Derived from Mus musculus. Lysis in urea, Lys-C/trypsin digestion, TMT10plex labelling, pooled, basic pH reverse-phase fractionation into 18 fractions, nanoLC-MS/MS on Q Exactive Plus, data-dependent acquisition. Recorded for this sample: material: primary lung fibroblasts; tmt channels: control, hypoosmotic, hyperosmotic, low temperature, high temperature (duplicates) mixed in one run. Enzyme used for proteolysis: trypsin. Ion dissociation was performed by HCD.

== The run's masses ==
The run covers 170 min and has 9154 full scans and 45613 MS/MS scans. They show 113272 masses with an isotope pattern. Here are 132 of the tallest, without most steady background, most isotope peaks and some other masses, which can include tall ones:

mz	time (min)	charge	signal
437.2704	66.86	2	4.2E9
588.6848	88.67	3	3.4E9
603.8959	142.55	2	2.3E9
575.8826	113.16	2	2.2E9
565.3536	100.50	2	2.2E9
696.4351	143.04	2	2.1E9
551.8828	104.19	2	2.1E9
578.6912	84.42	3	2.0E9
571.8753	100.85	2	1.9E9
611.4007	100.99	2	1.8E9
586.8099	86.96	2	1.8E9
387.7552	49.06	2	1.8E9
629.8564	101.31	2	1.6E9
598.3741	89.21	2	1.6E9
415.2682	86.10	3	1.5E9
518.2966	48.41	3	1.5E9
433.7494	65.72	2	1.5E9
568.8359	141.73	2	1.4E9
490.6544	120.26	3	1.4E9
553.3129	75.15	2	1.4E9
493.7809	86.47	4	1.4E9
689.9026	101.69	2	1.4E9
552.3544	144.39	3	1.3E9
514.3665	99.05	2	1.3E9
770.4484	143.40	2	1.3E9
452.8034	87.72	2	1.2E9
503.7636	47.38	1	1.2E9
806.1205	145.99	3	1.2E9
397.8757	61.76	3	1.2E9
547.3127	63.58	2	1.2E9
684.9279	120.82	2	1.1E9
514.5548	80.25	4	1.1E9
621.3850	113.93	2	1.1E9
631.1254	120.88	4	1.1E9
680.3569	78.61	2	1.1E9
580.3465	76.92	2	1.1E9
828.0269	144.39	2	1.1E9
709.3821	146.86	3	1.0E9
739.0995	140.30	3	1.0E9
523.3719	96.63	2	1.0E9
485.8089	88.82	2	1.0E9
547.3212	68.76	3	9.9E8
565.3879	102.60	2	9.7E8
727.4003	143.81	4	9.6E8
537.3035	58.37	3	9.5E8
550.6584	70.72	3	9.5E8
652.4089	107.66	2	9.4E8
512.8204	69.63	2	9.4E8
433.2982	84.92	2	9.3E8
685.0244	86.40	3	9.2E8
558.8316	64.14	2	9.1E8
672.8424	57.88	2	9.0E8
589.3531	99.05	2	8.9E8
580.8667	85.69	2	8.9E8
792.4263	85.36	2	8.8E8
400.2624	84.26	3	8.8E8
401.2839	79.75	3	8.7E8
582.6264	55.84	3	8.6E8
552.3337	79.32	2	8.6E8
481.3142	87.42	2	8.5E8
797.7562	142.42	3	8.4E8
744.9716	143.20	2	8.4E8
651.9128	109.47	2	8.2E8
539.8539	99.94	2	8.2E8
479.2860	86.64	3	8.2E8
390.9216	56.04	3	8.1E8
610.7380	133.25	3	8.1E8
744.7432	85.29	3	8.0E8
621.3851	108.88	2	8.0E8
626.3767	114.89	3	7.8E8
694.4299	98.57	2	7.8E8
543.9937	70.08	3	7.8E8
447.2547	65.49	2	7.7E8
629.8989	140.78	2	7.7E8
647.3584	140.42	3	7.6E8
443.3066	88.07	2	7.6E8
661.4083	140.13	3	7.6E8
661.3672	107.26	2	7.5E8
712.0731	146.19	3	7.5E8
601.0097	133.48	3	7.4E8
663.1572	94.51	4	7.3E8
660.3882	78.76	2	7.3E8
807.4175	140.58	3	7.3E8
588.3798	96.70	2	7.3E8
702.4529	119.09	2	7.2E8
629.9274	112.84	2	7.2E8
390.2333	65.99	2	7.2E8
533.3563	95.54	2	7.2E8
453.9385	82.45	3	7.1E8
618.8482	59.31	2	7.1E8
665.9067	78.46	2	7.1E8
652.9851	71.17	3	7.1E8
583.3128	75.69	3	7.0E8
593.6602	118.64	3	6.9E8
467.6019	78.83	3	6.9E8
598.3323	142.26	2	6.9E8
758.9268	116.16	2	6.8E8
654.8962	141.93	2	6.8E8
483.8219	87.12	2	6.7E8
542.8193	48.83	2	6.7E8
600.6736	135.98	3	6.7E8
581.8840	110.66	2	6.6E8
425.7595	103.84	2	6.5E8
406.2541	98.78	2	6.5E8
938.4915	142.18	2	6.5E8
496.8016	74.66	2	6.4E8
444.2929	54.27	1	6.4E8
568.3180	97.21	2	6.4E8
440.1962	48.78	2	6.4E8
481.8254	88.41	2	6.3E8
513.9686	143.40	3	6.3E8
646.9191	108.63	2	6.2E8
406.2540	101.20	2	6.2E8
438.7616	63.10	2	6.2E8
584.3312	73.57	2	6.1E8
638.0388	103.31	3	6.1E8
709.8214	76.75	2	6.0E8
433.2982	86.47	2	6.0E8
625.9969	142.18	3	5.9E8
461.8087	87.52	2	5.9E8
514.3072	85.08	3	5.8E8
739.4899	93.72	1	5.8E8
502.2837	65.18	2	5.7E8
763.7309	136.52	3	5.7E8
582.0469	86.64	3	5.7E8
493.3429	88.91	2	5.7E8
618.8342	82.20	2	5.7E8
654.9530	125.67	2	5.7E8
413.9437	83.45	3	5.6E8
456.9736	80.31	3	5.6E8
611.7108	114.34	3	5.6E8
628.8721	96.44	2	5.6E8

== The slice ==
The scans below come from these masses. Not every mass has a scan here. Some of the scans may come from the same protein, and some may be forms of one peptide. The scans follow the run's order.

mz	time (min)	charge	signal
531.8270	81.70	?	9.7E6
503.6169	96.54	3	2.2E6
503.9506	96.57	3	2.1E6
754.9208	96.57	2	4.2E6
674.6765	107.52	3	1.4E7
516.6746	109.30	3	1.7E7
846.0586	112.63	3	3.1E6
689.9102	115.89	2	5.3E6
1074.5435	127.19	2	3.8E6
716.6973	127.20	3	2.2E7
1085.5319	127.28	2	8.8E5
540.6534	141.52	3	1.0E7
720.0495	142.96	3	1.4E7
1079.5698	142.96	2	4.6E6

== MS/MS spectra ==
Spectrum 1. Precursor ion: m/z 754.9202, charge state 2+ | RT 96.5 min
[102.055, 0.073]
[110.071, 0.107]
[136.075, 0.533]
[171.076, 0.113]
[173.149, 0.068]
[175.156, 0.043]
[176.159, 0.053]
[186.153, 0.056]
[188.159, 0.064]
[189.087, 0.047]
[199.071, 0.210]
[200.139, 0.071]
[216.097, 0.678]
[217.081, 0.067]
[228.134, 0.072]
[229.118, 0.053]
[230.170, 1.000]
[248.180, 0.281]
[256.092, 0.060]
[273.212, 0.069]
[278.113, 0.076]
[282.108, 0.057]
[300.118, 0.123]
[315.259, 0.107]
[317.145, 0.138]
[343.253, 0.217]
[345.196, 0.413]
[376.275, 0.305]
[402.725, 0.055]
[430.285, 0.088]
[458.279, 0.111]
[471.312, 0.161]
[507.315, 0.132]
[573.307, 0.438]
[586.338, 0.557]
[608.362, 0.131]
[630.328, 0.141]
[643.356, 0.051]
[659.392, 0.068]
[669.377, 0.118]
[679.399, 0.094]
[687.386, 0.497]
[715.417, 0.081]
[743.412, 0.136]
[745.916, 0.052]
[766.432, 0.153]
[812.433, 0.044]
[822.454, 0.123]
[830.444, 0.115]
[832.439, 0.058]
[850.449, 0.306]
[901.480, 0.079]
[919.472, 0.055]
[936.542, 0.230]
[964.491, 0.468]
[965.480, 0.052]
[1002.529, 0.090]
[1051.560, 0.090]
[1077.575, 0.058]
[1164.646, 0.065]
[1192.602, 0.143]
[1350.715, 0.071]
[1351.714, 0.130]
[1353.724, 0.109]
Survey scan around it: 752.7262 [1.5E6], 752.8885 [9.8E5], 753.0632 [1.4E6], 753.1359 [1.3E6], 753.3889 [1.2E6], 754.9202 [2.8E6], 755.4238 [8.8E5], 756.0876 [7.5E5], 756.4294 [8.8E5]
Fragment ions: 376.275 [y1 +K[+229.1629]] | 507.315 [y2 +M] | 608.362 [y3 +T] | 679.399 [y4 +A] | 766.432 [y5 +S] | 936.542 [y7 +GL] | 1051.560 [y8 +D] | 1164.646 [y9 +I] | 345.196 [b1 +[+229.1629]-D] | 458.279 [b2 +I] | 573.307 [b3 +D] | 630.328 [b4 +G] | 743.412 [b5 +L] | 830.444 [b6 +S] | 901.480 [b7 +A] | 1002.529 [b8 +T] | 812.433 [b6-H2O] | 430.285 [a2] | 715.417 [a5] | 745.916 [p-H2O 2+] | 230.170 [cleaved tag]
Peptide: [+229.1629]-DIDGLSATMK[+229.1629] [0.99]
Source protein: Mitochondrial potassium channel (Ccdc51, Q3URS9)

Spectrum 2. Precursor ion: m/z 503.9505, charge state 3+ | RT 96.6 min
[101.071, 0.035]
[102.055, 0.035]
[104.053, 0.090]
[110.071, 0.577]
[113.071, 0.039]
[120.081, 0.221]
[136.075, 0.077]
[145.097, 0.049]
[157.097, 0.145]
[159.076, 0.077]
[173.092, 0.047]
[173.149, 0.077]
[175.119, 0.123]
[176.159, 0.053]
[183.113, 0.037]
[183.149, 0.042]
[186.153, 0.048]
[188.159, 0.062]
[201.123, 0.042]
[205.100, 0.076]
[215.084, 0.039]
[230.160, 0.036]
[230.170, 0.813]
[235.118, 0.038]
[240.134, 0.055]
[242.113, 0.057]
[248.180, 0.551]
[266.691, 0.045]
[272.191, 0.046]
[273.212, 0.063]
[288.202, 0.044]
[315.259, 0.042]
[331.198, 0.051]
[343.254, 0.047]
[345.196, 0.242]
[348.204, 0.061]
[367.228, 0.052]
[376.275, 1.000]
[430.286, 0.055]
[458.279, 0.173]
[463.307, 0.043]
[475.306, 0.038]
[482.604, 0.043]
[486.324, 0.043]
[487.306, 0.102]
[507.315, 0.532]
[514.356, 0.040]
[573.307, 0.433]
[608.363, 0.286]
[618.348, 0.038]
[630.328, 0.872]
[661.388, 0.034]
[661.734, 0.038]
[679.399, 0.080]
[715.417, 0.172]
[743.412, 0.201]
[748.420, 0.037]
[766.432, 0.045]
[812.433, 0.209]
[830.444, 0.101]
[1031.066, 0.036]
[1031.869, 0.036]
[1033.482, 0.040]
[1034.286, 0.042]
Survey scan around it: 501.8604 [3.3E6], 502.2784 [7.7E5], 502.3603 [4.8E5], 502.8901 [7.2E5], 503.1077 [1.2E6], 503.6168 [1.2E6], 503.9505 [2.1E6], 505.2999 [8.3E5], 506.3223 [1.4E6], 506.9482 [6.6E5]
Fragment ions: 376.275 [y1 +K[+229.1629]] | 507.315 [y2 +M] | 608.363 [y3 +T] | 679.399 [y4 +A] | 766.432 [y5 +S] | 345.196 [b1 +[+229.1629]-D] | 458.279 [b2 +I] | 573.307 [b3 +D] | 630.328 [b4 +G] | 743.412 [b5 +L] | 830.444 [b6 +S] | 661.388 [y4-H2O] | 331.198 [y4-H2O 2+] | 748.420 [y5-H2O] | 812.433 [b6-H2O] | 430.286 [a2] | 715.417 [a5] | 145.097 [int. AT-CO] | 159.076 [int. SA] | 173.092 [int. AT] | 183.113 [int. LS-H2O] | 201.123 [int. LS] | 104.053 [imm. M] | 230.170 [cleaved tag]
Peptide: [+229.1629]-DIDGLSATMK[+229.1629] picked at isotope +1 [0.99]
Source protein: Mitochondrial potassium channel (Ccdc51, Q3URS9)

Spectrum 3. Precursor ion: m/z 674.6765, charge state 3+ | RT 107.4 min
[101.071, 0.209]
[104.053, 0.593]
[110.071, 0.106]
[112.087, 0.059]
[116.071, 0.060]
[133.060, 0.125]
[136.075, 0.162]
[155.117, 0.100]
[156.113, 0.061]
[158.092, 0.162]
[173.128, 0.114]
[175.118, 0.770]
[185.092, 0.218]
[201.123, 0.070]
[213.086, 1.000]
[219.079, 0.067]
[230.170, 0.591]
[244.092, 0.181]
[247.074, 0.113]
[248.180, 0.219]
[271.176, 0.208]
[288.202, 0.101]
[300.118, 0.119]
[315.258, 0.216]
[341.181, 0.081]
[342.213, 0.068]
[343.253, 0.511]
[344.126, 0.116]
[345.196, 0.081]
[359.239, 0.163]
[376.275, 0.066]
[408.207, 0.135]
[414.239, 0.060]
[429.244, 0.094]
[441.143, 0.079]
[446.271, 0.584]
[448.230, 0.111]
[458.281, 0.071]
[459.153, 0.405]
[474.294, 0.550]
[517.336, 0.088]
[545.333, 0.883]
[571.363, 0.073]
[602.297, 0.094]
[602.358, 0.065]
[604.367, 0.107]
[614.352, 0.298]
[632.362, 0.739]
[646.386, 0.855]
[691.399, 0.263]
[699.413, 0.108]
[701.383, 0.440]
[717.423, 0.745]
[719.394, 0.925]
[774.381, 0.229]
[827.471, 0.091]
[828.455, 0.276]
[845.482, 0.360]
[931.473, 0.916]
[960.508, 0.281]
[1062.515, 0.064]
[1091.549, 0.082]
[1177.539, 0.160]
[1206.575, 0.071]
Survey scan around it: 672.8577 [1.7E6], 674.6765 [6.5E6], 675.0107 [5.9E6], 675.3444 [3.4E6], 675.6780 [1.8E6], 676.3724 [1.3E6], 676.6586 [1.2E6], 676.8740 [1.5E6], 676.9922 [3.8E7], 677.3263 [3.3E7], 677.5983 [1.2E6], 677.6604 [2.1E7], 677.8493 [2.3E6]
Fragment ions: 175.118 [y1 +R] | 288.202 [y2 +L] | 359.239 [y3 +A] | 446.271 [y4 +S] | 646.386 [y6 +TV] | 717.423 [y7 +A] | 845.482 [y8 +Q] | 960.508 [y9 +D] | 1091.549 [y10 +M] | 1206.575 [y11 +D] | 343.253 [b1 +[+229.1629]-I] | 474.294 [b2 +M] | 545.333 [b3 +A] | 632.362 [b4 +S] | 719.394 [b5 +S] | 931.473 [b7 +PD] | 1062.515 [b8 +M] | 1177.539 [b9 +D] | 158.092 [y1-NH3] | 271.176 [y2-NH3] | 342.213 [y3-NH3] | 429.244 [y4-NH3] | 699.413 [y7-H2O] | 827.471 [y8-H2O] | 828.455 [y8-NH3] | 414.239 [y8-H2O 2+] | 614.352 [b4-H2O] | 701.383 [b5-H2O] | 315.258 [a1] | 517.336 [a3] | 604.367 [a4] | 691.399 [a5] | 173.128 [int. TV-CO] | 185.092 [int. SP] | 201.123 [int. TV] | 213.086 [int. PD] | 219.079 [int. DM-CO] | 244.092 [int. DQ] | 247.074 [int. DM] | 300.118 [int. SPD] | 344.126 [int. PDM] | 459.153 [int. PDMD] | 101.071 [imm. Q] | 104.053 [imm. M] | 112.087 [imm. R-NH3] | 230.170 [cleaved tag]
Peptide: [+229.1629]-IMASSPDMDQATVSALR [0.99]
Source protein: Pyrroline-5-carboxylate reductase 1, mitochondrial (Pycr1, Q922W5)

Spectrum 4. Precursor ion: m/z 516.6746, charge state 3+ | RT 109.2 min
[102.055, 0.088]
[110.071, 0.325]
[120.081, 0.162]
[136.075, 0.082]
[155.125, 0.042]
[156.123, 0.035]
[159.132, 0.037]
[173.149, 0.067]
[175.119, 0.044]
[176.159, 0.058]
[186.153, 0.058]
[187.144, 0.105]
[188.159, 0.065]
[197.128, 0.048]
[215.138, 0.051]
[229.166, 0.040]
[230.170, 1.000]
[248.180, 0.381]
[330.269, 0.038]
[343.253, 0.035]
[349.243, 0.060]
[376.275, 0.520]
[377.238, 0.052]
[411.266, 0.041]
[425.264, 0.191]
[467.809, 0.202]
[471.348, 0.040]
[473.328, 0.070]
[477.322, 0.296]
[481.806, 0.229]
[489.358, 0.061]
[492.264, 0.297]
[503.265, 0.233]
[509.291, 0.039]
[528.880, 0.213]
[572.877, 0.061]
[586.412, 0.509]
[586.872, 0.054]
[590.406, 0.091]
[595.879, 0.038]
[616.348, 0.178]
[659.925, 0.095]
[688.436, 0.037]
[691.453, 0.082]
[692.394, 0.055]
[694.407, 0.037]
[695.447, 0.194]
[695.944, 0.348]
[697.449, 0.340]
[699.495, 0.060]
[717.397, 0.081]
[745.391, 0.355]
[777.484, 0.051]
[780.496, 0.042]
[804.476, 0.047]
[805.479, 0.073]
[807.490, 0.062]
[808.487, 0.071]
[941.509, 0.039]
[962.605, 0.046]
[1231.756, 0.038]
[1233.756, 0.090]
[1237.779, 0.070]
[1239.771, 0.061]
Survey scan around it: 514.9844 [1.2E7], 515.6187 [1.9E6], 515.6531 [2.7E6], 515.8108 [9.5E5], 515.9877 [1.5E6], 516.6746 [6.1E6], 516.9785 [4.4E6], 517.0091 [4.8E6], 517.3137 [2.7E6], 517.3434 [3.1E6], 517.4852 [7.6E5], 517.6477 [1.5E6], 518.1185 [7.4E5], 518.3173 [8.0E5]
Fragment ions: 376.275 [y1 +K[+229.1629]] | 489.358 [y2 +I] | 586.412 [y3 +P] | 699.495 [y4 +L] | 528.880 [y5 2+ +K[+229.1629]] | 377.238 [b1 +[+229.1629]-F] | 492.264 [b2 +D] | 425.264 [b3 2+ +K[+229.1629]] | 962.605 [b4 +L] | 481.806 [b4 2+] | 586.872 [b6 2+ +PI] | 471.348 [y2-H2O] | 349.243 [a1] | 120.081 [imm. F] | 230.170 [cleaved tag]
Peptide: [+229.1629]-FDK[+229.1629]LPIK[+229.1629] [0.99]
Source protein: AT-rich interactive domain-containing protein 1B (Arid1b, E9Q4N7)

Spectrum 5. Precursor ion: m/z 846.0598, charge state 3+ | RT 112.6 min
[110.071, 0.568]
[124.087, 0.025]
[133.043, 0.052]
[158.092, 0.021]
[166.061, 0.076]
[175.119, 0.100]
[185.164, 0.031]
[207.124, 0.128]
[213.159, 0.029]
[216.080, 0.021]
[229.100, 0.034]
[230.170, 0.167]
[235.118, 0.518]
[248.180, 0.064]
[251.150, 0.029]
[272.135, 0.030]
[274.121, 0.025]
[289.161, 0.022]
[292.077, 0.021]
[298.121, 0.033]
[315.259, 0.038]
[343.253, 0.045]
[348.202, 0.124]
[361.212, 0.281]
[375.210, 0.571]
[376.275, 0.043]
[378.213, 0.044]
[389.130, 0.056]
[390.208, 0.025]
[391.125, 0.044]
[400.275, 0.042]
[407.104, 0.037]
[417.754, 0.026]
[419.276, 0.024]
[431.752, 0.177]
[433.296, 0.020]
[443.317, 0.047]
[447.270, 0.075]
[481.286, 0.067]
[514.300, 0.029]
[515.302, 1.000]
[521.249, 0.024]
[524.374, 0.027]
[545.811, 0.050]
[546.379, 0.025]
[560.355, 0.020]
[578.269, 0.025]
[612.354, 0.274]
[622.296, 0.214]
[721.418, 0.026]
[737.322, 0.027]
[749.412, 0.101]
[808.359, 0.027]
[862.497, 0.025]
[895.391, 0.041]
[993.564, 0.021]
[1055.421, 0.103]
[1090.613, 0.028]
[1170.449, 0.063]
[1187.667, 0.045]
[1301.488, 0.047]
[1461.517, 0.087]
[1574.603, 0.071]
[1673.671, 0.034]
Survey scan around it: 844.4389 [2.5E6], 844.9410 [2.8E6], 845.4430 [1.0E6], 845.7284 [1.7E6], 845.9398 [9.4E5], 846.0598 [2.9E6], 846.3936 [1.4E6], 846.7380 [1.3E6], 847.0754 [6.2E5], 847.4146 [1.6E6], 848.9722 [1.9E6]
Fragment ions: 175.119 [y1 +R] | 289.161 [y2 +N] | 390.208 [y3 +T] | 521.249 [y4 +M] | 622.296 [y5 +T] | 737.322 [y6 +D] | 808.359 [y7 +A] | 895.391 [y8 +S] | 1055.421 [y9 +C[+57.0215]] | 1170.449 [y10 +D] | 1301.488 [y11 +M] | 1461.517 [y12 +C[+57.0215]] | 1574.603 [y13 +I] | 1673.671 [y14 +V] | 343.253 [b1 +[+229.1629]-I] | 400.275 [b2 +G] | 515.302 [b3 +D] | 612.354 [b4 +P] | 749.412 [b5 +H] | 375.210 [b5 2+] | 862.497 [b6 +L] | 431.752 [b6 2+] | 481.286 [b7 2+ +V] | 158.092 [y1-NH3] | 272.135 [y2-NH3] | 315.259 [a1] | 721.418 [a5] | 185.164 [int. LV-CO] | 207.124 [int. PH-CO] | 213.159 [int. LV] | 235.118 [int. PH] | 251.150 [int. HL] | 274.121 [int. IC[+57.0215]] | 292.077 [int. C[+57.0215]M] | 348.202 [int. PHL] | 407.104 [int. C[+57.0215]MD] | 447.270 [int. PHLV] | 560.355 [int. PHLVI] | 110.071 [imm. H] | 133.043 [imm. C(cam)] | 230.170 [cleaved tag]
Peptide: [+229.1629]-IGDPHLVIC[+57.0215]MDC[+57.0215]SADTMTNR picked at isotope +1 [0.99]
Source protein: Adenylate kinase isoenzyme 5 (Ak5, Q920P5)

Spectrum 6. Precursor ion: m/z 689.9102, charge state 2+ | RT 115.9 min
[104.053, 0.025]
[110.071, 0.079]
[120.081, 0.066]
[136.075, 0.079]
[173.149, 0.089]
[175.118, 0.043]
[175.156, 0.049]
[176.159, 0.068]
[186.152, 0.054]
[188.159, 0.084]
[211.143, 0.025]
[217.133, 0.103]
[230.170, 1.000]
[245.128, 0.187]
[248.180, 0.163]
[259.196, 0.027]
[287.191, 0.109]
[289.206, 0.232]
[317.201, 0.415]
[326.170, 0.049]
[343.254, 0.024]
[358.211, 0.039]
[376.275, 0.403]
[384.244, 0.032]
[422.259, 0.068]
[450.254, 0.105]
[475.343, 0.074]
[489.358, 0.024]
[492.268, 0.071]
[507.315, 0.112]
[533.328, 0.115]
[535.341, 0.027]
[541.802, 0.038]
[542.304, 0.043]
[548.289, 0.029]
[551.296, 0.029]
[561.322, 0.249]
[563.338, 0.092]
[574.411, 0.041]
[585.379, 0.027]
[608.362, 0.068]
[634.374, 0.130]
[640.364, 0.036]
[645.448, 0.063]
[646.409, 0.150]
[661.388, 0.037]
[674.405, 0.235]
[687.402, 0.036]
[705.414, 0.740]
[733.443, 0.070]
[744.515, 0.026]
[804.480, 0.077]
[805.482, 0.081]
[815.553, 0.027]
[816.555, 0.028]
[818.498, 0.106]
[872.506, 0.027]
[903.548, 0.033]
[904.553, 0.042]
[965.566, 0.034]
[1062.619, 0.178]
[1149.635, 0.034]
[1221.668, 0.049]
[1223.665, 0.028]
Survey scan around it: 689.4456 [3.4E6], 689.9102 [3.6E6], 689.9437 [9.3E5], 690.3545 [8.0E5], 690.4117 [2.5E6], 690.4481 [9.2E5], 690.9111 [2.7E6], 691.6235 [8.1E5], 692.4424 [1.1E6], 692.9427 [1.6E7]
Fragment ions: 376.275 [y1 +K[+229.1629]] | 507.315 [y2 +M] | 608.362 [y3 +T] | 705.414 [y4 +P] | 818.498 [y5 +L] | 965.566 [y6 +F] | 1062.619 [y7 +P] | 317.201 [b1 +[+229.1629]-S] | 561.322 [b3 +PF] | 674.405 [b4 +L] | 872.506 [b6 +PT] | 687.402 [y4-H2O] | 289.206 [a1] | 533.328 [a3] | 646.409 [a4] | 211.143 [int. LP] | 217.133 [int. PF-CO] | 245.128 [int. PF] | 358.211 [int. PFL] | 104.053 [imm. M] | 120.081 [imm. F] | 230.170 [cleaved tag]
Peptide: [+229.1629]-SPFLPTMK[+229.1629] [0.99]
Source protein: AT-rich interactive domain-containing protein 1B (Arid1b, E9Q4N7)

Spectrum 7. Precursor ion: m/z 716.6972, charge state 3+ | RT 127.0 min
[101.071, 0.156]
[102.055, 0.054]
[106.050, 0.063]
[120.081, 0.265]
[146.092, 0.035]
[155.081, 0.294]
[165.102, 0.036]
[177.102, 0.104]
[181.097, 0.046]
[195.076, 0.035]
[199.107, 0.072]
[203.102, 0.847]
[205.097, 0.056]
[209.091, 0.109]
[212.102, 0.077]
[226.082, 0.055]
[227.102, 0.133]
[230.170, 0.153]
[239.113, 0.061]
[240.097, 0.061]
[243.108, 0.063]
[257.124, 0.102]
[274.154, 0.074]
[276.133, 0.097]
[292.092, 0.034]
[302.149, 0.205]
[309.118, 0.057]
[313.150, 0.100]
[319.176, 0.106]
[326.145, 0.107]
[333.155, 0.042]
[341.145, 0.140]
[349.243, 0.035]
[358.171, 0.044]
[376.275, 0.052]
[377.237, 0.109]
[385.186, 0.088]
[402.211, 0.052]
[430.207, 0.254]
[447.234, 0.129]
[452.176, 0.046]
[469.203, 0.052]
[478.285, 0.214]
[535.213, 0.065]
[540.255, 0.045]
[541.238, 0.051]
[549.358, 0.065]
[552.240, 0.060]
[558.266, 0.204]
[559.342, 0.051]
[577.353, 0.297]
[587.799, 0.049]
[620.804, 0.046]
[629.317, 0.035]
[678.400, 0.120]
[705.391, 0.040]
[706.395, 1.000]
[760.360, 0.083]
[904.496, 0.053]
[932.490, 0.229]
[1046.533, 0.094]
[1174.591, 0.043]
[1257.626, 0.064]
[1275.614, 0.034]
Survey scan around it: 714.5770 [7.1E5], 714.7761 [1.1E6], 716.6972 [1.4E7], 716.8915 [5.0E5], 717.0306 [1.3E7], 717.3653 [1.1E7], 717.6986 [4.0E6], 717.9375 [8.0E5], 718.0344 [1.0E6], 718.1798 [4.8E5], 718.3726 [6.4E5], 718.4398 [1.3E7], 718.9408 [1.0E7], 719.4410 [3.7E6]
Fragment ions: 106.050 [y1 +S] | 203.102 [y2 +P] | 760.360 [y7] | 377.237 [b1 +[+229.1629]-F] | 478.285 [b2 +T] | 577.353 [b3 +V] | 706.395 [b4 +E] | 932.490 [b6 +PE] | 1046.533 [b7 +N] | 1174.591 [b8 +Q] | 313.150 [y3-H2O] | 559.342 [b3-H2O] | 1257.626 [b9-H2O] | 349.243 [a1] | 549.358 [a3] | 678.400 [a4] | 904.496 [a6] | 155.081 [int. PG] | 177.102 [int. GF-CO] | 199.107 [int. EP-CO] | 205.097 [int. GF] | 209.091 [int. EP-H2O] | 227.102 [int. EP] | 243.108 [int. NQ] | 257.124 [int. QQ] | 276.133 [int. FQ] | 302.149 [int. PGF] | 333.155 [int. GFQ] | 341.145 [int. PEN] | 430.207 [int. PGFQ] | 469.203 [int. PENQ] | 558.266 [int. PGFQQ] | 101.071 [imm. Q] | 102.055 [imm. E] | 120.081 [imm. F] | 230.170 [cleaved tag]
Peptide: [+229.1629]-FTVEPENQTIPGFQQPS [0.99]
Source protein: Steroid receptor RNA activator 1 (Sra1, Q80VJ2)

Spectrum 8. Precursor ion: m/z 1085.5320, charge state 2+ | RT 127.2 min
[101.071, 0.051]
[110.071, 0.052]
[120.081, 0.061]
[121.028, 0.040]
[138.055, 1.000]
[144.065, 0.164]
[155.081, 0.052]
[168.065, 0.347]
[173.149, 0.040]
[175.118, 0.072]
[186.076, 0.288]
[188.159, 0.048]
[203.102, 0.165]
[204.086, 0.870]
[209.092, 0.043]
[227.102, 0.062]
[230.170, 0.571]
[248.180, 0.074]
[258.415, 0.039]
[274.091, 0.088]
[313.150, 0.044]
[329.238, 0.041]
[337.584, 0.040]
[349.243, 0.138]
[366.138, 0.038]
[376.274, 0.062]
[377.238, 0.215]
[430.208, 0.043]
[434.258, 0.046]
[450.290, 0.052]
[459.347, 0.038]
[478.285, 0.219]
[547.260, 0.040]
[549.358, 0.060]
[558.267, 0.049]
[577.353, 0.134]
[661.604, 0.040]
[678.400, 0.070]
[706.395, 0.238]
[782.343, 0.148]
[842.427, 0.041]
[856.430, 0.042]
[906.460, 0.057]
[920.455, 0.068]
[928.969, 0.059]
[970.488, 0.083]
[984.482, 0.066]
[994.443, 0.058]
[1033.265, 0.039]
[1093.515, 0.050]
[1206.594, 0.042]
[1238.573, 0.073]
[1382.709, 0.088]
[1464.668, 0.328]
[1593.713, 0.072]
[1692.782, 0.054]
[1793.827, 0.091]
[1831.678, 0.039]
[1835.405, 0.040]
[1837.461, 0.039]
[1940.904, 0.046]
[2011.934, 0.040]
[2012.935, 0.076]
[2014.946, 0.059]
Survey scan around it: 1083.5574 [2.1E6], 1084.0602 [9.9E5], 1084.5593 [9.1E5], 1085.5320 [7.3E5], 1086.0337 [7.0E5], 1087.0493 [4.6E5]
Fragment ions: -
Peptide: no reliable match

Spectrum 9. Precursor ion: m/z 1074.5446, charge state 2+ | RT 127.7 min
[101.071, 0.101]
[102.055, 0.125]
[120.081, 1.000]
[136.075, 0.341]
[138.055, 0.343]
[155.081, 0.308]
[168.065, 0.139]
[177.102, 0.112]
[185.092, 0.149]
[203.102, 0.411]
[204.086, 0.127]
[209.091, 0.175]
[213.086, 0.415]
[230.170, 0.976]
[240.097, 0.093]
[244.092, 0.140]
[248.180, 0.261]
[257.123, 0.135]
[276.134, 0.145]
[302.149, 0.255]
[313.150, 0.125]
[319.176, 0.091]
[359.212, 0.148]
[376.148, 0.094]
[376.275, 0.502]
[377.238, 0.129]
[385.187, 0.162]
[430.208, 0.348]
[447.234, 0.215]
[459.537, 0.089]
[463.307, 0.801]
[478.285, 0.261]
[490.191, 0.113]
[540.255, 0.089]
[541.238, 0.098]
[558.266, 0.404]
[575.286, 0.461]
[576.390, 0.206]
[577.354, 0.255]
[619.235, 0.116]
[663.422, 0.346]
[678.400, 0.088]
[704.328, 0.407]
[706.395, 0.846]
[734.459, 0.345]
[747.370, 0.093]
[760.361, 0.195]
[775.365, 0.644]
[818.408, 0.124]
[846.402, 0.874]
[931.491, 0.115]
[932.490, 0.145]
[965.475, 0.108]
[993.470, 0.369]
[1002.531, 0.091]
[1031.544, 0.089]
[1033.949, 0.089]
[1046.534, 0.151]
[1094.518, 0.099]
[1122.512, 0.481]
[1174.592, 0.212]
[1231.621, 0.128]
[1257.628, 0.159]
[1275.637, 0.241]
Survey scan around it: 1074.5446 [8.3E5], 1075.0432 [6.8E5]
Same neutral mass as scan 7, in a different charge state. Recurring here: scan 7's b2, b3, b4, b6, b7, b8, y2 and y7.
Fragment ions: 203.102 [y2 +PS] | 760.361 [y7] | 377.238 [b1 +[+229.1629]-F] | 478.285 [b2 +T] | 577.354 [b3 +V] | 706.395 [b4 +E] | 932.490 [b6 +PE] | 1046.534 [b7 +N] | 1174.592 [b8 +Q] | 1275.637 [b9 +T] | 185.092 [y2-H2O] | 313.150 [y3-H2O] | 1257.628 [b9-H2O] | 678.400 [a4] | 302.149 [int. PGF] | 430.208 [int. PGFQ] | 558.266 [int. PGFQQ] | 101.071 [imm. Q] | 102.055 [imm. E] | 120.081 [imm. F] | 230.170 [cleaved tag]
Peptide: [+229.1629]-FTVEPENQTIPGFQQPS [0.99]
Source protein: Steroid receptor RNA activator 1 (Sra1, Q80VJ2)

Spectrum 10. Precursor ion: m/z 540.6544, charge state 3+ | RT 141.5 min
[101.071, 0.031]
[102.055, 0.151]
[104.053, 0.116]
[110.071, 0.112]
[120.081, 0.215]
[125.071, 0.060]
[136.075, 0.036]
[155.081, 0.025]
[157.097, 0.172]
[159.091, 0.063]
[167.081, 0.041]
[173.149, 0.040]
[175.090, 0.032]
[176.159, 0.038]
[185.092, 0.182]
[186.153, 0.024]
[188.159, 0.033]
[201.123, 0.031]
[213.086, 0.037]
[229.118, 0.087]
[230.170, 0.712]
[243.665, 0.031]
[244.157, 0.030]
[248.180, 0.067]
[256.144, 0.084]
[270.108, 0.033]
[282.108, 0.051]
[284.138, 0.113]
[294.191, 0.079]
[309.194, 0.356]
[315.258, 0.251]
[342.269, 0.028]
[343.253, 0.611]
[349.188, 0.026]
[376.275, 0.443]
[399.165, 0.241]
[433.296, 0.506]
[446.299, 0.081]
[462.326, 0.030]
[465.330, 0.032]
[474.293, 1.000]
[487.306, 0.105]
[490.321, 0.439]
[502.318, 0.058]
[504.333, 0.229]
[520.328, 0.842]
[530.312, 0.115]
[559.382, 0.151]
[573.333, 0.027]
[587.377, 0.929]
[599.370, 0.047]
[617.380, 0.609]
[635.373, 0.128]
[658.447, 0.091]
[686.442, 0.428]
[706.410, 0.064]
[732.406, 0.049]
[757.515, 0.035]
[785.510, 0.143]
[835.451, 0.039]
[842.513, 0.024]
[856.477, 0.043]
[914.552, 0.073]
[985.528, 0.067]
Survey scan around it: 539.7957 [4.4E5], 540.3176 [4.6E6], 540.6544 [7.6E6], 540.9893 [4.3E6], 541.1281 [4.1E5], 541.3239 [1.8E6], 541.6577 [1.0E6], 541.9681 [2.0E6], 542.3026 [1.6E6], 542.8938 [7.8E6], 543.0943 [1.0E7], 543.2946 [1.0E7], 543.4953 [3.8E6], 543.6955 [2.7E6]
Fragment ions: 376.275 [y1 +K[+229.1629]] | 504.333 [y2 +Q] | 635.373 [y3 +M] | 706.410 [y4 +A] | 835.451 [y5 +E] | 343.253 [b1 +[+229.1629]-L] | 490.321 [b2 +F] | 587.377 [b3 +P] | 686.442 [b4 +V] | 785.510 [b5 +V] | 914.552 [b6 +E] | 487.306 [y2-NH3] | 244.157 [y2-NH3 2+] | 315.258 [a1] | 462.326 [a2] | 559.382 [a3] | 658.447 [a4] | 757.515 [a5] | 101.071 [imm. Q] | 102.055 [imm. E] | 104.053 [imm. M] | 120.081 [imm. F] | 230.170 [cleaved tag]
Peptide: [+229.1629]-LFPVVEAMQK[+229.1629] [0.99]
Source protein: Xyloside xylosyltransferase 1 (Xxylt1, Q3U4G3)

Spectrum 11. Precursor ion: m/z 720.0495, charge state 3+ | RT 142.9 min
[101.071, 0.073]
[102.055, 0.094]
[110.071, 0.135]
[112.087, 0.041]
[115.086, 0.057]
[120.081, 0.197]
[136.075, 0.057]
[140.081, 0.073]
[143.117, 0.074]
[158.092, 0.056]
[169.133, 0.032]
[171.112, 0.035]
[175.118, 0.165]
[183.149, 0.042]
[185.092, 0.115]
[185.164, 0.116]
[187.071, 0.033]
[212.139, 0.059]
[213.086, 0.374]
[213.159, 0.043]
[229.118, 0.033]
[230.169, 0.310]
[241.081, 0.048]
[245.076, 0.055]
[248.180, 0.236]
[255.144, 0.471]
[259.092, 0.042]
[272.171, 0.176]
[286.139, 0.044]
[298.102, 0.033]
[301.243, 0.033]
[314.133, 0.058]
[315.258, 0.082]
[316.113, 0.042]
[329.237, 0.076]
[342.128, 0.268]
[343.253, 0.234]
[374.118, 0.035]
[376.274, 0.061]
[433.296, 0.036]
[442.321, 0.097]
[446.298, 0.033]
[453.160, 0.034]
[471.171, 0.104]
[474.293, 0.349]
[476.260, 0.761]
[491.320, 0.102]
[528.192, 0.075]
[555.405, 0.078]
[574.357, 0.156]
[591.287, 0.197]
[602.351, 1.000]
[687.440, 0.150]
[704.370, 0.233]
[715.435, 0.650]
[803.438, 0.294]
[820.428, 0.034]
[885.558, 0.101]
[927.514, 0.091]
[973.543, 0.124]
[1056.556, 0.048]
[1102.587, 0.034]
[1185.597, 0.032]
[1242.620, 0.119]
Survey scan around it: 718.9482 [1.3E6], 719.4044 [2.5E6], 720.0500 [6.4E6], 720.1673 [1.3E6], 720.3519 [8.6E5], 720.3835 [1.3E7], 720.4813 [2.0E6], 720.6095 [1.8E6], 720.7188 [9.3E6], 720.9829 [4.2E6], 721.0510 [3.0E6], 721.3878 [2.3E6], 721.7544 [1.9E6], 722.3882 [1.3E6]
Fragment ions: 175.118 [y1 +R] | 272.171 [y2 +P] | 476.260 [y4 +GF] | 591.287 [y5 +D] | 704.370 [y6 +I] | 803.438 [y7 +V] | 973.543 [y9 +GI] | 1102.587 [y10 +E] | 343.253 [b1 +[+229.1629]-L] | 474.293 [b2 +M] | 602.351 [b3 +Q] | 715.435 [b4 +I] | 927.514 [b6 +PD] | 1056.556 [b7 +E] | 1185.597 [b8 +E] | 1242.620 [b9 +G] | 158.092 [y1-NH3] | 255.144 [y2-NH3] | 315.258 [a1] | 446.298 [a2] | 574.357 [a3] | 687.440 [a4] | 143.117 [int. GI-CO] | 171.112 [int. GI] | 185.092 [int. PD-CO] | 185.164 [int. IV-CO] | 187.071 [int. EG] | 213.086 [int. PD] | 213.159 [int. IV] | 229.118 [int. ID] | 241.081 [int. EE-H2O] | 245.076 [int. DE] | 259.092 [int. EE] | 286.139 [int. IDG] | 298.102 [int. EEG-H2O] | 316.113 [int. EEG] | 342.128 [int. PDE] | 374.118 [int. DEE] | 471.171 [int. PDEE] | 528.192 [int. PDEEG] | 101.071 [imm. Q] | 102.055 [imm. E] | 112.087 [imm. R-NH3] | 120.081 [imm. F] | 230.169 [cleaved tag]
Peptide: [+229.1629]-LMQIPDEEGIVIDGFPR [0.99]
Source protein: Adenylate kinase isoenzyme 5 (Ak5, Q920P5)

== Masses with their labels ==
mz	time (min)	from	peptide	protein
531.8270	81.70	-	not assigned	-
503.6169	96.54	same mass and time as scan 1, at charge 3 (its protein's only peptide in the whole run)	[+229.1629]-DIDGLSATMK[+229.1629]	Ccdc51 (rests on one peptide)
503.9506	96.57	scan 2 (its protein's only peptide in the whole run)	[+229.1629]-DIDGLSATMK[+229.1629] picked at isotope +1	Ccdc51 (rests on one peptide)
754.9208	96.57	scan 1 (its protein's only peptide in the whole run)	[+229.1629]-DIDGLSATMK[+229.1629]	Ccdc51 (rests on one peptide)
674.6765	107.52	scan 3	[+229.1629]-IMASSPDMDQATVSALR	Pycr1
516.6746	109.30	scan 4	[+229.1629]-FDK[+229.1629]LPIK[+229.1629]	Arid1b
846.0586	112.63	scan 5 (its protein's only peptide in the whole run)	[+229.1629]-IGDPHLVIC[+57.0215]MDC[+57.0215]SADTMTNR picked at isotope +1	Ak5 (rests on one peptide)
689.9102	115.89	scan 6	[+229.1629]-SPFLPTMK[+229.1629]	Arid1b
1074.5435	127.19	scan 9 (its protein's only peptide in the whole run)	[+229.1629]-FTVEPENQTIPGFQQPS	Sra1 (rests on one peptide)
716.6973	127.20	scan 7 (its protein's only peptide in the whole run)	[+229.1629]-FTVEPENQTIPGFQQPS	Sra1 (rests on one peptide)
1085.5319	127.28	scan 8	not assigned	-
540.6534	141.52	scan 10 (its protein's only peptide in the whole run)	[+229.1629]-LFPVVEAMQK[+229.1629]	Xxylt1 (rests on one peptide)
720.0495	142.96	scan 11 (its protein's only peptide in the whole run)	[+229.1629]-LMQIPDEEGIVIDGFPR	Ak5 (rests on one peptide)
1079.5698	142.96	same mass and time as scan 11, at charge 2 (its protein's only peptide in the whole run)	[+229.1629]-LMQIPDEEGIVIDGFPR	Ak5 (rests on one peptide)

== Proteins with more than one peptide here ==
- Scans 4 and 6: 2 peptides of AT-rich interactive domain-containing protein 1B (Arid1b, E9Q4N7). These scans cover residues 1629-1636 and 1841-1847 of its 2306 residues.
- Scans 5 and 11: 2 peptides of Adenylate kinase isoenzyme 5 (Ak5, Q920P5). These scans cover residues 206-222 and 477-496 of its 562 residues.